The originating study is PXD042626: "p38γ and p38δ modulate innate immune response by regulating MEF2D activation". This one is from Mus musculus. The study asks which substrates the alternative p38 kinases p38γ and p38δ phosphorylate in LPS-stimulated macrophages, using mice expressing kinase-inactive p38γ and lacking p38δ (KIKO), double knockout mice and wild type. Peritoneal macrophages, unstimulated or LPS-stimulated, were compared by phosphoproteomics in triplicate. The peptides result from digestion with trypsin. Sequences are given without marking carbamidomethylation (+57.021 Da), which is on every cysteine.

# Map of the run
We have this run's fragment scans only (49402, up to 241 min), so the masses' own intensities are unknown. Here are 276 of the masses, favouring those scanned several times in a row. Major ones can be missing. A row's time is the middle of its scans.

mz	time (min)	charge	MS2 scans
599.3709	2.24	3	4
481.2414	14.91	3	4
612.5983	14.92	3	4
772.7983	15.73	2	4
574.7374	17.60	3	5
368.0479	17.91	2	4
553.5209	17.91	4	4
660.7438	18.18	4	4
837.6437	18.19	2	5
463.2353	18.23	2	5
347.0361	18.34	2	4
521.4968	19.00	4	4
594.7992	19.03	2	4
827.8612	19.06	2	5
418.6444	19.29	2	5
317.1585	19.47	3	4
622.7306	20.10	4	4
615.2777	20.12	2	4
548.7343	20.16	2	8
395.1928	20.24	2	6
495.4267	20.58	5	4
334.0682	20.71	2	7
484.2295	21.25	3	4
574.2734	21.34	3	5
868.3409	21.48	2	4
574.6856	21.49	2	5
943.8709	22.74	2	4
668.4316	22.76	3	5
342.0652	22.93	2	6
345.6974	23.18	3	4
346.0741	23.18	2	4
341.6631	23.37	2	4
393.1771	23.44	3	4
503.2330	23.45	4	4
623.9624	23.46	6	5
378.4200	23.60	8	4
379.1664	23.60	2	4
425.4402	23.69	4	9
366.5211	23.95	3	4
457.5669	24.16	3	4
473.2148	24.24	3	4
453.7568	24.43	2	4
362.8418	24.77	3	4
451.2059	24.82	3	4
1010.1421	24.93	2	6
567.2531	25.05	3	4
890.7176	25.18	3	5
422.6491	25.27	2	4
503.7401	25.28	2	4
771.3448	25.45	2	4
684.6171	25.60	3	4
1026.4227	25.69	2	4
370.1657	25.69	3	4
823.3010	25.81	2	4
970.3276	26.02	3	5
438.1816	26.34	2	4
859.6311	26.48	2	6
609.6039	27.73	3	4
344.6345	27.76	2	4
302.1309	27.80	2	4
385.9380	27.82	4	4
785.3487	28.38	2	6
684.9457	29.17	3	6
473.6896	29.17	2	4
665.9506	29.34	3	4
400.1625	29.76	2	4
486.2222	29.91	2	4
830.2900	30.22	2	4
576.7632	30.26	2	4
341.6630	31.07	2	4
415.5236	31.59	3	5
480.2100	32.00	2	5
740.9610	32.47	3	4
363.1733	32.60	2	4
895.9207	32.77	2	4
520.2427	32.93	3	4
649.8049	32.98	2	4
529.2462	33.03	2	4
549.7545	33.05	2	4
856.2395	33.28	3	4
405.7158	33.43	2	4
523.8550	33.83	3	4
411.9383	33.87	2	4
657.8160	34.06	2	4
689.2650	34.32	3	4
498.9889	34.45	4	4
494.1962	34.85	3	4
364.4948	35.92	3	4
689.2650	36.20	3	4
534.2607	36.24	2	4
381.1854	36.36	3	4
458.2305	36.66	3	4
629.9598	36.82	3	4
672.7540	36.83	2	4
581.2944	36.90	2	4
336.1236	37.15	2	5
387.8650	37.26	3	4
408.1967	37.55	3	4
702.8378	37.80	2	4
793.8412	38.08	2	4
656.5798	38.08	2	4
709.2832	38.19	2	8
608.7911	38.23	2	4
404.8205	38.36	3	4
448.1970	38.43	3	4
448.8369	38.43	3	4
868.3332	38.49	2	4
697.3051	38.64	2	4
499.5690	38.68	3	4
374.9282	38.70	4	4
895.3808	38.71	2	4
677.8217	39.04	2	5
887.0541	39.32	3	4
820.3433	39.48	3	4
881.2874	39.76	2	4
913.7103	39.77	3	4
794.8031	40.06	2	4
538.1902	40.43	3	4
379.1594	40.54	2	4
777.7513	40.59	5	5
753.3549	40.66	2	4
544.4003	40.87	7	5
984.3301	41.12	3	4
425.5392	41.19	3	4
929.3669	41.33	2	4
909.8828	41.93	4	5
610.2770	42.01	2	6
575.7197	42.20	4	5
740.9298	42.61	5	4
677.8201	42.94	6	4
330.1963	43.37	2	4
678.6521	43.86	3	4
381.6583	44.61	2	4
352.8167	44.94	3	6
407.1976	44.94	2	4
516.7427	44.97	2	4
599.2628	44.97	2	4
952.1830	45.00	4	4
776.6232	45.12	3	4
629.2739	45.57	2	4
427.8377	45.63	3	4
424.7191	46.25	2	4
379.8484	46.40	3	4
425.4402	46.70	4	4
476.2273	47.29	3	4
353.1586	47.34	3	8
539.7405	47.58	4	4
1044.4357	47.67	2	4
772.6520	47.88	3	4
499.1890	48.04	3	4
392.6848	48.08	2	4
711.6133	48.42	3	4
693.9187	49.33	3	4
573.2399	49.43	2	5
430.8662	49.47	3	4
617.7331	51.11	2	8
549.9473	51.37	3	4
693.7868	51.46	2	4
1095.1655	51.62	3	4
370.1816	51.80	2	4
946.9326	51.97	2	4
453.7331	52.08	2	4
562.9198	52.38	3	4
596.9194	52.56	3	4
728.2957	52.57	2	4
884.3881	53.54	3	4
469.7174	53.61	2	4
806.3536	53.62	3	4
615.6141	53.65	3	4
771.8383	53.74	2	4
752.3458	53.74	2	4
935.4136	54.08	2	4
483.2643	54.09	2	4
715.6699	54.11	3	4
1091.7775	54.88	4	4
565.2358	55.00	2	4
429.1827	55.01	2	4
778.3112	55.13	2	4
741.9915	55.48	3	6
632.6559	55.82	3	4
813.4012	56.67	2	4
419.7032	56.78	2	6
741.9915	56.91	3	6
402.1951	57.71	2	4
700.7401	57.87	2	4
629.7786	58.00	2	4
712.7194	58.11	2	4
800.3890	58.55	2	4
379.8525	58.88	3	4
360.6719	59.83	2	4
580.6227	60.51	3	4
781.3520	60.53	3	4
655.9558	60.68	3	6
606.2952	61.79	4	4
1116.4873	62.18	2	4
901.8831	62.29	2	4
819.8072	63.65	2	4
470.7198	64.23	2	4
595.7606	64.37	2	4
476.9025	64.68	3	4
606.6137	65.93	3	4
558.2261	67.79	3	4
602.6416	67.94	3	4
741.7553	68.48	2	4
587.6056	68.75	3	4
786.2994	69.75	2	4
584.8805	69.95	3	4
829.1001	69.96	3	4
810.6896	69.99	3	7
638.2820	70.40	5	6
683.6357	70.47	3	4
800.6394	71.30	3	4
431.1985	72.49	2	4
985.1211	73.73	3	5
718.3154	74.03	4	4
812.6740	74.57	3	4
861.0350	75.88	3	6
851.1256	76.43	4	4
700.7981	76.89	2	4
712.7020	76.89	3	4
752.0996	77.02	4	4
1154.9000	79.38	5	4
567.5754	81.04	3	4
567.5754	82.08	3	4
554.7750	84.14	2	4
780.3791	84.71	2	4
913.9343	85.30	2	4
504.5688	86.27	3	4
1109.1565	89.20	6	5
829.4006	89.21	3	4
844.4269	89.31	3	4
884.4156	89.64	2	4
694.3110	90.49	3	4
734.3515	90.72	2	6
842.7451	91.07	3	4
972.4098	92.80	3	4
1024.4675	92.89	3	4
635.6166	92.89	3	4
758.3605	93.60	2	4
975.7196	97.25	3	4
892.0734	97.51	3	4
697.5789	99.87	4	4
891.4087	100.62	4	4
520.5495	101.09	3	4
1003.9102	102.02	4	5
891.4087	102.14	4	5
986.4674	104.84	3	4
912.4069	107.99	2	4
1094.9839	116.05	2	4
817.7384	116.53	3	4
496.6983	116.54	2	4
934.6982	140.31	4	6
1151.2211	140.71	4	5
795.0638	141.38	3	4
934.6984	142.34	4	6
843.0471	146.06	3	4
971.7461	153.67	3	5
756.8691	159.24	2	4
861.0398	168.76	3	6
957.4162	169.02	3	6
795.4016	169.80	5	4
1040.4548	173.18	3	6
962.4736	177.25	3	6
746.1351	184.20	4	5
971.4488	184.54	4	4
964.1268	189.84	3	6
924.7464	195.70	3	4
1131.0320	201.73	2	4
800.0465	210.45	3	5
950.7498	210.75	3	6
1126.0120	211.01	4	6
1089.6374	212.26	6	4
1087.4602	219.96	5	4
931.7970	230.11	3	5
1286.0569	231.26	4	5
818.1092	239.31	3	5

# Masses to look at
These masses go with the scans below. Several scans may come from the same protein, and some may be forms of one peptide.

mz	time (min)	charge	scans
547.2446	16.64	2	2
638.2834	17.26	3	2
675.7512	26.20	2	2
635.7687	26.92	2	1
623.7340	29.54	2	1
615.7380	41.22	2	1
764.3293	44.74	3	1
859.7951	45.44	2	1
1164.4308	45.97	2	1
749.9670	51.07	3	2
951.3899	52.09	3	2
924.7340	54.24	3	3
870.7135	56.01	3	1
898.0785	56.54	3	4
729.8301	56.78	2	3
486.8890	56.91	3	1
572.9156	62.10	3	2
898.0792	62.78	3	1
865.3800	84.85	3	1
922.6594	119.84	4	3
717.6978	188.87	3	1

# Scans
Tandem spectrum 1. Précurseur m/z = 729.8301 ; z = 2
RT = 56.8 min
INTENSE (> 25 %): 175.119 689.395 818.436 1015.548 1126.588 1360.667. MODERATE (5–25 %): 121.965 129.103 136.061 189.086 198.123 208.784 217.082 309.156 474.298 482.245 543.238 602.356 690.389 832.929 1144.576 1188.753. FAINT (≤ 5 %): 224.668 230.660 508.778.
Peak assignments: 175.119 y1 +R, 474.298 y4 +SLV, 602.356 y5 +Q, 689.395 y6 +S, 818.436 y7 +E, 217.082 b2 +TD, 1015.548 y9-H3PO4, 1144.576 y10-H3PO4, 543.238 b5-H3PO4, 189.086 a2
Possible identities:
* TDES(+79.97)KESQSLVR (prob. 98%)
Source protein: alpha-1,2-Mannosidase (Man1c1, Q6NXK9)

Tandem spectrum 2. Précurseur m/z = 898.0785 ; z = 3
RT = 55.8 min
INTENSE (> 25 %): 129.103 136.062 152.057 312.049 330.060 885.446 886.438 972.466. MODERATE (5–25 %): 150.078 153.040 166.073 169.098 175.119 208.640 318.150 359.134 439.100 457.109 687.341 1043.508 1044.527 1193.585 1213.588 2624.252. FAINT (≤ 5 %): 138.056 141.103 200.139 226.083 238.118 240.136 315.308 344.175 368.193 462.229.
Peak assignments: 175.119 y1 +R, 462.229 y4 +SAE, 687.341 y6 +PQ, 344.175 y6++, 885.446 y8 +PT, 972.466 y9 +S, 1043.508 y10 +A, 200.139 b2 +AK, 1213.588 b12, 1193.585 y12-H2O, 240.136 internal PAA, 368.193 internal PAAQ
Possible identities:
* AKPAAQSEEETATS(+79.97)PAASPTPQSAER (prob. 80%)
* AKPAAQSEEETAT(+79.97)SPAASPTPQSAER (prob. 10%)
Source protein: Eukaryotic translation initiation factor 3 subunit B (Eif3b, Q8JZQ9)

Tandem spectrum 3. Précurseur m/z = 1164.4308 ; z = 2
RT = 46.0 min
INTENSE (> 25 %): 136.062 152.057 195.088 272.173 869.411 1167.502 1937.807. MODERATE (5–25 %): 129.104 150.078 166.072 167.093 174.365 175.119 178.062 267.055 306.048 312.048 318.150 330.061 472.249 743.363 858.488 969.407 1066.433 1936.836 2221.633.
Peak assignments: 175.119 y1 +R, 272.173 y2 +P, 472.249 y4 +AE, 743.363 y7 +AAE, 195.088 b2 +GH, 869.411 y9-H3PO4, 167.093 a2
Possible identities:
* GHPSAGAEEEGGS(+79.97)DGS(+79.97)AAEAEPR (prob. 65%)
* GHPS(+79.97)AGAEEEGGSDGS(+79.97)AAEAEPR (prob. 20%)
Source protein: Eukaryotic translation initiation factor 3 subunit B (Eif3b, Q8JZQ9)

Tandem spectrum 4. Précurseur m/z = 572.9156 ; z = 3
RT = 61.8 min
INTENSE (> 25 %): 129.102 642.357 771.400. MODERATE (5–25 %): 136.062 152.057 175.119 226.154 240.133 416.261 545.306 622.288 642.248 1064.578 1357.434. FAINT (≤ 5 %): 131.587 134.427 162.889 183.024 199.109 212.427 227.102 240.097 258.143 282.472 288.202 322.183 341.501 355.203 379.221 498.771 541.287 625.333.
Peak assignments: 175.119 y1 +R, 288.202 y2 +L, 416.261 y3 +Q, 545.306 y4 +E, 642.357 y5 +P, 771.400 y6 +E, 498.771 y8++ +PK, 258.143 b2 +(+42.01)-SK, 625.333 y5-NH3, 240.133 b2-H2O, 199.109 internal EP-CO, 226.154 internal PK, 227.102 internal EP
Possible identities:
* (+42.01)-SKS(+79.97)ES(+79.97)PKEPEQLR (prob. 65%)
* (+42.01)-S(+79.97)KSES(+79.97)PKEPEQLR (prob. 25%)
* (+42.01)-S(+79.97)KS(+79.97)ESPKEPEQLR (prob. 5%)
Source protein: Heterogeneous nuclear ribonucleoprotein A1 (Hnrnpa1, P49312)

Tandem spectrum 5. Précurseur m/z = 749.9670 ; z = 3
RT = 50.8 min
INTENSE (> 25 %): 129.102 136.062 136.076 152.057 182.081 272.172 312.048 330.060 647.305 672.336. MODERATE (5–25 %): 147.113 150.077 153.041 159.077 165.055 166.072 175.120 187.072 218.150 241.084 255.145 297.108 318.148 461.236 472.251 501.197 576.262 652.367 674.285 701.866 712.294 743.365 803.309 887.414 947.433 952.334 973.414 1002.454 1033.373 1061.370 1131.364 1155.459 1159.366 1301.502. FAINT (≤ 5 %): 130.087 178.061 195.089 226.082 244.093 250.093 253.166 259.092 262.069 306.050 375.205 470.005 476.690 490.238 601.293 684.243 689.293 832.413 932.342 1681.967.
Peak assignments: 175.120 y1 +R, 272.172 y2 +P, 472.251 y4 +AE, 601.293 y5 +E, 672.336 y6 +A, 743.365 y7 +A, 887.414 y9 +GS, 1002.454 y10 +D, 195.089 b2 +GH, 255.145 y2-NH3, 689.293 b8-H3PO4
Possible identities:
* GHPS(+79.97)AGAEEEGGSDGSAAEAEPR (prob. 55%)
* GHPSAGAEEEGGS(+79.97)DGSAAEAEPR (prob. 35%)
Source protein: Eukaryotic translation initiation factor 3 subunit B (Eif3b, Q8JZQ9)

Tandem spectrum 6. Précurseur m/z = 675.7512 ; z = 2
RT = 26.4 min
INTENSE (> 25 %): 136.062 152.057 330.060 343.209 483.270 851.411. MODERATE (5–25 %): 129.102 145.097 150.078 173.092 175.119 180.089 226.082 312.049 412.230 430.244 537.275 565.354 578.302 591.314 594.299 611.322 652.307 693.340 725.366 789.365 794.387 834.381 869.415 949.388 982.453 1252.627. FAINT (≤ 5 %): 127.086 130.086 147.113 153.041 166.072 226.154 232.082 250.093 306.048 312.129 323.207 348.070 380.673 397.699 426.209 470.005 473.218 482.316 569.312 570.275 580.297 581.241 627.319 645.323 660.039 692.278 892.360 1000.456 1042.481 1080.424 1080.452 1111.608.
Peak assignments: 175.119 y1 +R, 343.209 y3 +PA, 581.241 y5 +AS(+79.97), 173.092 b2 +TA, 412.230 y4-H3PO4, 483.270 y5-H3PO4, 611.322 y6-H3PO4, 692.278 y6-NH3, 725.366 y7-H3PO4, 892.360 y8-H3PO4, 949.388 y9-H3PO4, 1080.424 y10-H3PO4, 145.097 a2
Possible identities:
* TAMGS(+79.97)NQAS(+79.97)PAR (prob. 98%)
Source protein: Protein Niban 1 (Niban1, Q3UW53)

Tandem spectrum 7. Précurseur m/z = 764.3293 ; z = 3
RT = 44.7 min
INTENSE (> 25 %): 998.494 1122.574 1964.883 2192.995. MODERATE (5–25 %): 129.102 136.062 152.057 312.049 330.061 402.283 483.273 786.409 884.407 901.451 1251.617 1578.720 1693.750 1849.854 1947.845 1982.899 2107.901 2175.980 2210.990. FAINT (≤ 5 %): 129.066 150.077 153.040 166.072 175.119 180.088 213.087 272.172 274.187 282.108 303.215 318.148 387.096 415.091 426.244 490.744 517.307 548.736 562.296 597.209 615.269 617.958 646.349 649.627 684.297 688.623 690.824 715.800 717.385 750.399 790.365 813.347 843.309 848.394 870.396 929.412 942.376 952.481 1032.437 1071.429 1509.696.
Peak assignments: 175.119 y1 +R, 272.172 y2 +P, 426.244 y4 +PG, 483.273 y5 +G, 1122.574 y11, 1251.617 y12 +E, 690.824 y13++ +E, 1509.696 y14 +E, 1947.845 y17 +RDS(+79.97), 615.269 b5, 750.399 y7-NH3, 1578.720 y15-H3PO4, 1693.750 y16-H3PO4, 1849.854 y17-H3PO4, 1964.883 y18-H3PO4, 684.297 b6-H3PO4, 813.347 b7-H3PO4, 942.376 b8-H3PO4, 1071.429 b9-H3PO4
Possible identities:
* IDDRDS(+79.97)EEEGPSNQRGPGPR (prob. 99%)
Source protein: ATP-dependent RNA helicase DDX54 (Ddx54, Q8K4L0)

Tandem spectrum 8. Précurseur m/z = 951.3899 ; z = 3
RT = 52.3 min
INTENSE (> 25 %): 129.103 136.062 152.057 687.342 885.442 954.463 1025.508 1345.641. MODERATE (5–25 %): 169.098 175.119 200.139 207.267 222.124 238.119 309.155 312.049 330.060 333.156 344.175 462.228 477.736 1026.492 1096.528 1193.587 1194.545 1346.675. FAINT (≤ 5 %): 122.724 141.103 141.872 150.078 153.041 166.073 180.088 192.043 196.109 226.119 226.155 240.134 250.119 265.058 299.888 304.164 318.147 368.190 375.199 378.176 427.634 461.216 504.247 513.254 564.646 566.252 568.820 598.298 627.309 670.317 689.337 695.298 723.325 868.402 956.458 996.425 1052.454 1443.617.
Peak assignments: 175.119 y1 +R, 304.164 y2 +E, 375.199 y3 +A, 462.228 y4 +S, 687.342 y6 +PQ, 344.175 y6++, 885.442 y8 +PT, 200.139 b2 +AK, 670.317 y6-NH3, 954.463 y9-H3PO4, 477.736 y9-H3PO4++, 1025.508 y10-H3PO4, 513.254 y10-H3PO4++, 1193.587 y12-H3PO4, 141.103 internal PA-CO, 169.098 internal PA, 226.119 internal PQ, 226.155 internal KP, 240.134 internal PAA, 265.058 internal S(+79.97)P, 368.190 internal PAAQ
Possible identities:
* AKPAAQS(+79.97)EEETATS(+79.97)PAAS(+79.97)PTPQSAER (prob. 40%)
* AKPAAQSEEET(+79.97)ATS(+79.97)PAAS(+79.97)PTPQSAER (prob. 20%)
* AKPAAQSEEETAT(+79.97)S(+79.97)PAAS(+79.97)PTPQSAER (prob. 15%)
* AKPAAQS(+79.97)EEETAT(+79.97)SPAAS(+79.97)PTPQSAER (prob. 5%)
Source protein: Eukaryotic translation initiation factor 3 subunit B (Eif3b, Q8JZQ9), if the peptide is right

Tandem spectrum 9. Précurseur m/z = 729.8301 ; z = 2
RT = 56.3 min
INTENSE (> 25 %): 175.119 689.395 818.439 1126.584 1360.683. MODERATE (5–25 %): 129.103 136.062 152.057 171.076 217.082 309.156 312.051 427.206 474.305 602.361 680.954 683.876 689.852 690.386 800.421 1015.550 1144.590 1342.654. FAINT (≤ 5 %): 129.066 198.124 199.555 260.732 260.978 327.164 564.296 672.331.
The same precursor as scan 1 and at about the same time. The peaks in common include scan 1's b2, y1, y4, y5, y6 and y7.
Peak assignments: 175.119 y1 +R, 474.305 y4 +SLV, 602.361 y5 +Q, 689.395 y6 +S, 818.439 y7 +E, 217.082 b2 +TD, 800.421 y7-H2O, 1015.550 y9-H3PO4, 1144.590 y10-H3PO4
Possible identities:
* TDES(+79.97)KESQSLVR (prob. 95%)
Source protein: alpha-1,2-Mannosidase (Man1c1, Q6NXK9)

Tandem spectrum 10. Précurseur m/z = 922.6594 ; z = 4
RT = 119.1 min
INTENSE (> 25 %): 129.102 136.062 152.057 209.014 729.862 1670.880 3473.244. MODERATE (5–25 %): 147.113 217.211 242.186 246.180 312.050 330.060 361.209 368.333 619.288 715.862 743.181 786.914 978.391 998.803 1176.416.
Peak assignments: 147.113 y1 +K, 246.180 y2 +V, 361.209 y3 +D, 619.288 y5 +EE, 978.391 y8 +DED, 242.186 b2 +LK, 729.862 b14++, 1670.880 b16 +LV, 129.102 y1-H2O
Possible identities:
* LKCGSGPVHISGQHLVAVEEDAES(+79.97)EDEDEEDVK (prob. 85%)
Source protein: Nucleophosmin (Npm1, Q61937)

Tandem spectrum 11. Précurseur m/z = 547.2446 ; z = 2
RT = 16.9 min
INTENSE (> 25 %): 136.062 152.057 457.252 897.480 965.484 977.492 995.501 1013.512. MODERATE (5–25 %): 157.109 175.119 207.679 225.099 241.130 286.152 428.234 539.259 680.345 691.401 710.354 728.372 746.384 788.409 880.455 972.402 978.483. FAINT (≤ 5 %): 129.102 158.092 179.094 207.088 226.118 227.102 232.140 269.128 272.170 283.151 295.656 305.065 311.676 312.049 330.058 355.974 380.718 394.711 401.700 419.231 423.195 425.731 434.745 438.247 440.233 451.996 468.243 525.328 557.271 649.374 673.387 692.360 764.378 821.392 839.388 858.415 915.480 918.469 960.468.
Peak assignments: 175.119 y1 +R, 232.140 y2 +G, 457.252 y4 +PQ, 286.152 b2 +RE, 157.109 y1-H2O, 158.092 y1-NH3, 440.233 y4-NH3, 710.354 y7-H3PO4, 839.388 y8-H3PO4, 269.128 b2-NH3, 539.259 b5-H3PO4, 764.378 b7-H3PO4, 821.392 b8-H3PO4
Possible identities:
* REPSS(+79.97)PQGR (prob. 85%)
* REPS(+79.97)SPQGR (prob. 10%)
Source protein: MAP kinase-activating death domain protein (Madd, Q80U28)

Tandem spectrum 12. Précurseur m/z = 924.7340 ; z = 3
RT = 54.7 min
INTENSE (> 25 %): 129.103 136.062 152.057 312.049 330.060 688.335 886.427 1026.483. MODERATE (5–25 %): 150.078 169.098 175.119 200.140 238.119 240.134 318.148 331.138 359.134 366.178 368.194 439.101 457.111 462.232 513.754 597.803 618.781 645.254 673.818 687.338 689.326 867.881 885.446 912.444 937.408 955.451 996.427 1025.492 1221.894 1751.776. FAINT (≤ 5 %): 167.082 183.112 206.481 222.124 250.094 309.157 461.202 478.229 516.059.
Peak assignments: 175.119 y1 +R, 462.232 y4 +SAE, 687.338 y6 +PQ, 885.446 y8 +PT, 200.140 b2 +AK, 912.444 b9, 183.112 b2-NH3
Possible identities:
* AKPAAQSEEETATS(+79.97)PAAS(+79.97)PTPQSAER (prob. 60%)
* AKPAAQSEEETAT(+79.97)SPAAS(+79.97)PTPQSAER (prob. 10%)
* AKPAAQSEEET(+79.97)ATSPAAS(+79.97)PTPQSAER (prob. 5%)
Source protein: Eukaryotic translation initiation factor 3 subunit B (Eif3b, Q8JZQ9), if the peptide is right

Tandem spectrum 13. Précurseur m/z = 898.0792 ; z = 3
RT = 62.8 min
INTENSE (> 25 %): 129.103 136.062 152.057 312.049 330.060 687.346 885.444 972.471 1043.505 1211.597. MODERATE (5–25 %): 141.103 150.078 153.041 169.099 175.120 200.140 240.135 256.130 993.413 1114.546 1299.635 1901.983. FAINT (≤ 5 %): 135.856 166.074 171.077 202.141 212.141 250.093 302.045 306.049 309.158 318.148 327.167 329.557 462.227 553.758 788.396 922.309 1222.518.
Peak assignments: 175.120 y1 +R, 462.227 y4 +SAE, 687.346 y6 +PQ, 788.396 y7 +T, 885.444 y8 +P, 972.471 y9 +S, 1043.505 y10 +A, 1114.546 y11 +A, 1211.597 y12 +P, 200.140 b2 +AK, 141.103 internal PA-CO, 169.099 internal PA, 240.135 internal PAA, 256.130 internal ASP, 309.158 internal TPQ-H2O, 327.167 internal TPQ
Possible identities:
* AKPAAQSEEETATS(+79.97)PAASPTPQSAER (prob. 50%)
* AKPAAQS(+79.97)EEETATSPAASPTPQSAER (prob. 25%)
* AKPAAQSEEETAT(+79.97)SPAASPTPQSAER (prob. 10%)
* AKPAAQSEEET(+79.97)ATSPAASPTPQSAER (prob. 5%)
Source protein: Eukaryotic translation initiation factor 3 subunit B (Eif3b, Q8JZQ9)

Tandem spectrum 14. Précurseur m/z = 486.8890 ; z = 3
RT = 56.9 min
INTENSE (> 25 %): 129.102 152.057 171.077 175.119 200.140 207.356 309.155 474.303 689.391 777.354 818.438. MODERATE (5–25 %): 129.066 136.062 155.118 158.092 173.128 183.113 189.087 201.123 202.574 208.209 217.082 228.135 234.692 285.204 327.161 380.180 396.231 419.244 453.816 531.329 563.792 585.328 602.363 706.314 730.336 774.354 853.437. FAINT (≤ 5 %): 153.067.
The same neutral mass as scan 1, at another charge and at about the same time. Shared peaks include that scan's b2, y1, y4, y5, y6 and y7.
Peak assignments: 175.119 y1 +R, 474.303 y4 +SLV, 602.363 y5 +Q, 689.391 y6 +S, 818.438 y7 +E, 217.082 b2 +TD, 158.092 y1-NH3, 189.087 a2
Possible identities:
* TDES(+79.97)KESQSLVR (prob. 95%)
Source protein: alpha-1,2-Mannosidase (Man1c1, Q6NXK9)

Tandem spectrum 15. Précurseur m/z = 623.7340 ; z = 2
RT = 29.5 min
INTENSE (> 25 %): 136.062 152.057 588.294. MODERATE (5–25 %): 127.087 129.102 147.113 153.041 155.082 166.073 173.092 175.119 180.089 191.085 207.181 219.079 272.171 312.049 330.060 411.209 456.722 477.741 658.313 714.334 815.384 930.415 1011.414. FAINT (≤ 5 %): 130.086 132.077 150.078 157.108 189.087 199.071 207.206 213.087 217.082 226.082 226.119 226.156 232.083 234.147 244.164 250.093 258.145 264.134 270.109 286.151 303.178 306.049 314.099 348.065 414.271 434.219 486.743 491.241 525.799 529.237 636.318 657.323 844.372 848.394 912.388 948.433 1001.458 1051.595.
Peak assignments: 175.119 y1 +R, 303.178 y2 +Q, 434.219 y3 +M, 491.241 y4 +G, 588.294 y5 +P, 219.079 b2 +M(+15.99)A, 157.108 y1-H2O, 286.151 y2-NH3, 714.334 y7-H3PO4, 815.384 y8-H3PO4, 930.415 y9-H3PO4, 1001.458 y10-H3PO4, 155.082 b2-CH4SO, 270.109 b3-CH4SO, 191.085 a2
Possible identities:
* M(+15.99)ADTGS(+79.97)PGMQR (prob. 98%)
Source protein: Kinesin-like protein KIF1B (Kif1b, Q60575)

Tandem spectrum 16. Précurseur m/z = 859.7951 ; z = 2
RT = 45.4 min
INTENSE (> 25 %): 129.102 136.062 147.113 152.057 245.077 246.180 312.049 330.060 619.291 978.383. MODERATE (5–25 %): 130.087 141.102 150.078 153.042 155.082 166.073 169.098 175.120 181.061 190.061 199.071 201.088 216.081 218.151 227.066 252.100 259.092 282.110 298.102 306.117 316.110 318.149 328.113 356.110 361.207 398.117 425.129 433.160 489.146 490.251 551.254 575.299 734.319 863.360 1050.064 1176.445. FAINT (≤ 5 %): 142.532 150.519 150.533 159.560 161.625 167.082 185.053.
Against scan 10, this peptide measures about 1969.03 Da lighter. Recurring here: scan 10's y1, y2, y3, y5 and y8.
Peak assignments: 147.113 y1 +K, 246.180 y2 +V, 361.207 y3 +D, 490.251 y4 +E, 619.291 y5 +E, 734.319 y6 +D, 863.360 y7 +E, 978.383 y8 +D, 245.077 b2 +ED, 316.110 b3 +A, 129.102 y1-H2O, 130.087 y1-NH3, 1176.445 y10-H3PO4, 227.066 b2-H2O, 298.102 b3-H2O, 489.146 internal EDED
Possible identities:
* EDAES(+79.97)EDEDEEDVK (prob. 99%)
Source protein: Nucleophosmin (Npm1, Q61937)

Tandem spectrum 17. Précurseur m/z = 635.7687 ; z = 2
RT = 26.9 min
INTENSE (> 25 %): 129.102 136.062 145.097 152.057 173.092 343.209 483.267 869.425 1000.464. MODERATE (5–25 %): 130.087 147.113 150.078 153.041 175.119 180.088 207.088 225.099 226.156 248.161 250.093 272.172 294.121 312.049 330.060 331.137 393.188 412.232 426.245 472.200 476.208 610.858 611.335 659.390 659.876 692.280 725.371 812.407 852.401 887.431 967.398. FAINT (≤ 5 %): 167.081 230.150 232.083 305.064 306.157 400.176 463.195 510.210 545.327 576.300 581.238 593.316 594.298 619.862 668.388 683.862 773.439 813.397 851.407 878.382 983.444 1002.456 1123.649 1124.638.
Relative to scan 6, the neutral mass is about 79.97 Da lighter. The peaks in common include scan 6's b2, y1, y3 and y5.
Peak assignments: 175.119 y1 +R, 343.209 y3 +PA, 510.210 y4 +S(+79.97), 581.238 y5 +A, 967.398 y9, 173.092 b2 +TA, 412.232 y4-H3PO4, 483.267 y5-H3PO4, 692.280 y6-NH3, 725.371 y7-H3PO4, 812.407 y8-H3PO4, 869.425 y9-H3PO4, 1000.464 y10-H3PO4, 145.097 a2
Possible identities:
* TAMGSNQAS(+79.97)PAR (prob. 99%)
Source protein: Protein Niban 1 (Niban1, Q3UW53)

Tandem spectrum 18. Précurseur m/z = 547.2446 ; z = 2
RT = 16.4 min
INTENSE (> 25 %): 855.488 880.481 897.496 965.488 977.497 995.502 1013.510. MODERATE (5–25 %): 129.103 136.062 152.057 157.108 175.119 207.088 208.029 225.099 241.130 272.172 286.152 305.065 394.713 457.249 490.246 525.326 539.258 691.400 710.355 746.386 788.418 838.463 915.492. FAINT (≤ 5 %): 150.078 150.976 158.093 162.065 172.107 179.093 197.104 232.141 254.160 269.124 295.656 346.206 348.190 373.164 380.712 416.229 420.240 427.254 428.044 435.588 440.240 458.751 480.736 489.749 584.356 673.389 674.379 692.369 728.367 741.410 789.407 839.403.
Same precursor as scan 11 and at about the same time. Shared peaks include scan 11's b2, y1, y2 and y4.
Peak assignments: 175.119 y1 +R, 232.141 y2 +G, 457.249 y4 +PQ, 286.152 b2 +RE, 157.108 y1-H2O, 158.093 y1-NH3, 710.355 y7-H3PO4, 839.403 y8-H3PO4, 269.124 b2-NH3, 539.258 b5-H3PO4
Possible identities:
* REPSS(+79.97)PQGR (prob. 80%)
* REPS(+79.97)SPQGR (prob. 10%)
Source protein: MAP kinase-activating death domain protein (Madd, Q80U28)

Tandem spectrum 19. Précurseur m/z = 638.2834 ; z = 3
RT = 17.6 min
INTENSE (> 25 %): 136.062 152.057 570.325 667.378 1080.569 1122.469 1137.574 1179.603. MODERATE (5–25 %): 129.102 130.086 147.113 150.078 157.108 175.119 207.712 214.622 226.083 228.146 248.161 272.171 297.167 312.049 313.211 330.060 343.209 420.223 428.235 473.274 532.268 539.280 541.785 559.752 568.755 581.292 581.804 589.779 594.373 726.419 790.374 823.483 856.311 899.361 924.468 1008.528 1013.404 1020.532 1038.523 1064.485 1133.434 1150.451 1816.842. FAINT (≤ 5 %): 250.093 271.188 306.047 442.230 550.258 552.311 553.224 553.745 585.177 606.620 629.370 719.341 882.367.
Peak assignments: 147.113 y1 +K, 248.161 y2 +T, 473.274 y4 +PQ, 570.325 y5 +P, 667.378 y6 +P, 313.211 b2 +RR, 157.108 b2++, 129.102 y1-H2O, 130.086 y1-NH3, 552.311 y5-H2O
Possible identities:
* RRNGS(+79.97)DDNNHPPPQTK (prob. 60%)
Source protein: Protein FAM104A (Vcf1, Q3TY58), if the peptide is right

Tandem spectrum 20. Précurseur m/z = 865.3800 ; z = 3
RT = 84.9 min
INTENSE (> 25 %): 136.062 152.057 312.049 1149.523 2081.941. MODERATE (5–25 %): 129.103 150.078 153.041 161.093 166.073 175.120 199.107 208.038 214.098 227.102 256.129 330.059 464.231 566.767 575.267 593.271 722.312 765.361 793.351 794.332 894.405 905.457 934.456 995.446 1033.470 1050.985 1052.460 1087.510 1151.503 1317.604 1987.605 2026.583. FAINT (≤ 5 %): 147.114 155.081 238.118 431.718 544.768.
Peak assignments: 175.120 y1 +R, 464.231 y4 +AMS, 593.271 y5 +E, 722.312 y6 +E, 793.351 y7 +A, 894.405 y8 +T, 995.446 y9 +T, 1052.460 y10 +G, 1149.523 y11 +P, 575.267 y11++, 1317.604 y13 +PA, 2081.941 y20-H3PO4, 161.093 a2, 238.118 internal PGT-H2O, 256.129 internal PGT
Possible identities:
* TSPEPQRENAS(+79.97)PAPGTTAEEAMSR (prob. 50%)
* TS(+79.97)PEPQRENASPAPGTTAEEAMSR (prob. 30%)
* T(+79.97)SPEPQRENASPAPGTTAEEAMSR (prob. 10%)
Source protein: Large proline-rich protein BAG6 (Bag6, Q9Z1R2)

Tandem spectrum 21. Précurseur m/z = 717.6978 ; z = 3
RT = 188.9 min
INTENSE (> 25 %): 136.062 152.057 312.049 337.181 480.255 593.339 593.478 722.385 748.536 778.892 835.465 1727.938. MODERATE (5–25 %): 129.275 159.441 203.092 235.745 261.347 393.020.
Peak assignments: 480.255 y4, 593.339 y5 +I, 722.385 y6 +E, 835.465 y7 +I
Possible identities:
* EAIKGAGTDEACLIEIFASR (prob. 60%)
Source protein: Annexin A11 (Anxa11, P97384), if the peptide is right

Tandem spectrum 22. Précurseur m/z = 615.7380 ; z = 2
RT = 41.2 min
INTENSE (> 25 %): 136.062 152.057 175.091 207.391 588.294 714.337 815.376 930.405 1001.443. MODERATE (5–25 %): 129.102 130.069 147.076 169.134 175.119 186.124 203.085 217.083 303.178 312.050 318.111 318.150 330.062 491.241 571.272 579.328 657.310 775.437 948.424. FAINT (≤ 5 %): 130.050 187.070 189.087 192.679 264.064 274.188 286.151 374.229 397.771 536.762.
Compared with scan 15, the neutral mass is about 15.99 Da lighter. Shared peaks include that scan's y1, y2, y4 and y5. Moved by the same mass: that scan's b2 to 203.085.
Peak assignments: 175.119 y1 +R, 303.178 y2 +Q, 491.241 y4 +GM, 588.294 y5 +P, 203.085 b2 +MA, 318.111 b3 +D, 286.151 y2-NH3, 571.272 y5-NH3, 657.310 y6-H3PO4, 714.337 y7-H3PO4, 815.376 y8-H3PO4, 930.405 y9-H3PO4, 1001.443 y10-H3PO4, 175.091 a2, 187.070 internal AD, 189.087 internal DT-CO, 217.083 internal DT
Possible identities:
* MADTGS(+79.97)PGMQR (prob. 99%)
Source protein: Kinesin-like protein KIF1B (Kif1b, Q60575)

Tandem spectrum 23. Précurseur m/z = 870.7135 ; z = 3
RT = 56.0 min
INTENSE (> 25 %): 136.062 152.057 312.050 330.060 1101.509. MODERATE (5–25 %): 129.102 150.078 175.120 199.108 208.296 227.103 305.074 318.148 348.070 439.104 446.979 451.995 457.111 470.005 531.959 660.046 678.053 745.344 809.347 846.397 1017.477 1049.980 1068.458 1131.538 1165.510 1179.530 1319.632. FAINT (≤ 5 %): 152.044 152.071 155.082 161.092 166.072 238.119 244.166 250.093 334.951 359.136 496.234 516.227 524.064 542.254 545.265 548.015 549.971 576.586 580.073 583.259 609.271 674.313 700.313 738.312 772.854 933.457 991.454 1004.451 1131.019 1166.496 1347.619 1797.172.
Peak assignments: 175.120 y1 +R, 609.271 y5, 738.312 y6 +E, 809.347 y7 +A, 1068.458 y10 +GTT, 1165.510 y11 +P, 583.259 y11++, 545.265 y5-CH4SO, 745.344 y7-CH4SO, 846.397 y8-CH4SO, 1179.530 b11-H3PO4, 1347.619 b13-H3PO4, 674.313 b13-H3PO4++, 1166.496 b22-NH3++, 161.092 a2
Possible identities:
* TSPEPQRENAS(+79.97)PAPGTTAEEAM(+15.99)SR (prob. 50%)
* TS(+79.97)PEPQRENASPAPGTTAEEAM(+15.99)SR (prob. 20%)
* T(+79.97)SPEPQRENASPAPGTTAEEAM(+15.99)SR (prob. 20%)
Source protein: Large proline-rich protein BAG6 (Bag6, Q9Z1R2)

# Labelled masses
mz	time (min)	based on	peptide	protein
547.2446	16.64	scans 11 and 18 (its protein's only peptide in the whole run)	REPSS(+79.97)PQGR (site uncertain)	Madd (rests on one peptide)
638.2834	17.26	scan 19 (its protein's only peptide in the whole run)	RRNGS(+79.97)DDNNHPPPQTK (uncertain)	Vcf1, if the peptide is right (rests on one peptide)
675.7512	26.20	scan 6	TAMGS(+79.97)NQAS(+79.97)PAR	Niban1
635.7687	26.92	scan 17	TAMGSNQAS(+79.97)PAR	Niban1
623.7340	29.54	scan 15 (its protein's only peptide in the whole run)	M(+15.99)ADTGS(+79.97)PGMQR	Kif1b (rests on one peptide)
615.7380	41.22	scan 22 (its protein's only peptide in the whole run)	MADTGS(+79.97)PGMQR	Kif1b (rests on one peptide)
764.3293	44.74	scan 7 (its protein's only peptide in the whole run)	IDDRDS(+79.97)EEEGPSNQRGPGPR	Ddx54 (rests on one peptide)
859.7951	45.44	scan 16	EDAES(+79.97)EDEDEEDVK	Npm1
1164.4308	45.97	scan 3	GHPSAGAEEEGGS(+79.97)DGS(+79.97)AAEAEPR (site uncertain)	Eif3b
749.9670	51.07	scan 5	GHPS(+79.97)AGAEEEGGSDGSAAEAEPR (site uncertain)	Eif3b
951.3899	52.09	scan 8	AKPAAQS(+79.97)EEETATS(+79.97)PAAS(+79.97)PTPQSAER (only a guess)	Eif3b, if the peptide is right
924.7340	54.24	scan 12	AKPAAQSEEETATS(+79.97)PAAS(+79.97)PTPQSAER (uncertain)	Eif3b, if the peptide is right
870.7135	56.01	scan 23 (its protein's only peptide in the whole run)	TSPEPQRENAS(+79.97)PAPGTTAEEAM(+15.99)SR (site uncertain)	Bag6 (rests on one peptide)
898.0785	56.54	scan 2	AKPAAQSEEETATS(+79.97)PAASPTPQSAER (site uncertain)	Eif3b
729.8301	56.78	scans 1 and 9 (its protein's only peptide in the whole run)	TDES(+79.97)KESQSLVR	Man1c1 (rests on one peptide)
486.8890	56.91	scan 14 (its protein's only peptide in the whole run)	TDES(+79.97)KESQSLVR	Man1c1 (rests on one peptide)
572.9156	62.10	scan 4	(+42.01)-SKS(+79.97)ES(+79.97)PKEPEQLR (site uncertain)	Hnrnpa1
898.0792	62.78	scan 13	AKPAAQSEEETATS(+79.97)PAASPTPQSAER (site uncertain)	Eif3b
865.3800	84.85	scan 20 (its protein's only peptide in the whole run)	TSPEPQRENAS(+79.97)PAPGTTAEEAMSR (site uncertain)	Bag6 (rests on one peptide)
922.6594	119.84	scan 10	LKCGSGPVHISGQHLVAVEEDAES(+79.97)EDEDEEDVK	Npm1
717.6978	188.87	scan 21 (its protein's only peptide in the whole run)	EAIKGAGTDEACLIEIFASR (uncertain)	Anxa11, if the peptide is right (rests on one peptide)

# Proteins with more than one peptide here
- Scans 2, 3, 5 and 13: 2 peptides of Eukaryotic translation initiation factor 3 subunit B (Eif3b, Q8JZQ9). These scans cover residues 62-87 and 108-130 of its 803 residues. Scans 8 and 12 may belong here too.
- Scans 10 and 16: 2 peptides of Nucleophosmin (Npm1, Q61937). These scans cover residues 102-134 of its 292 residues.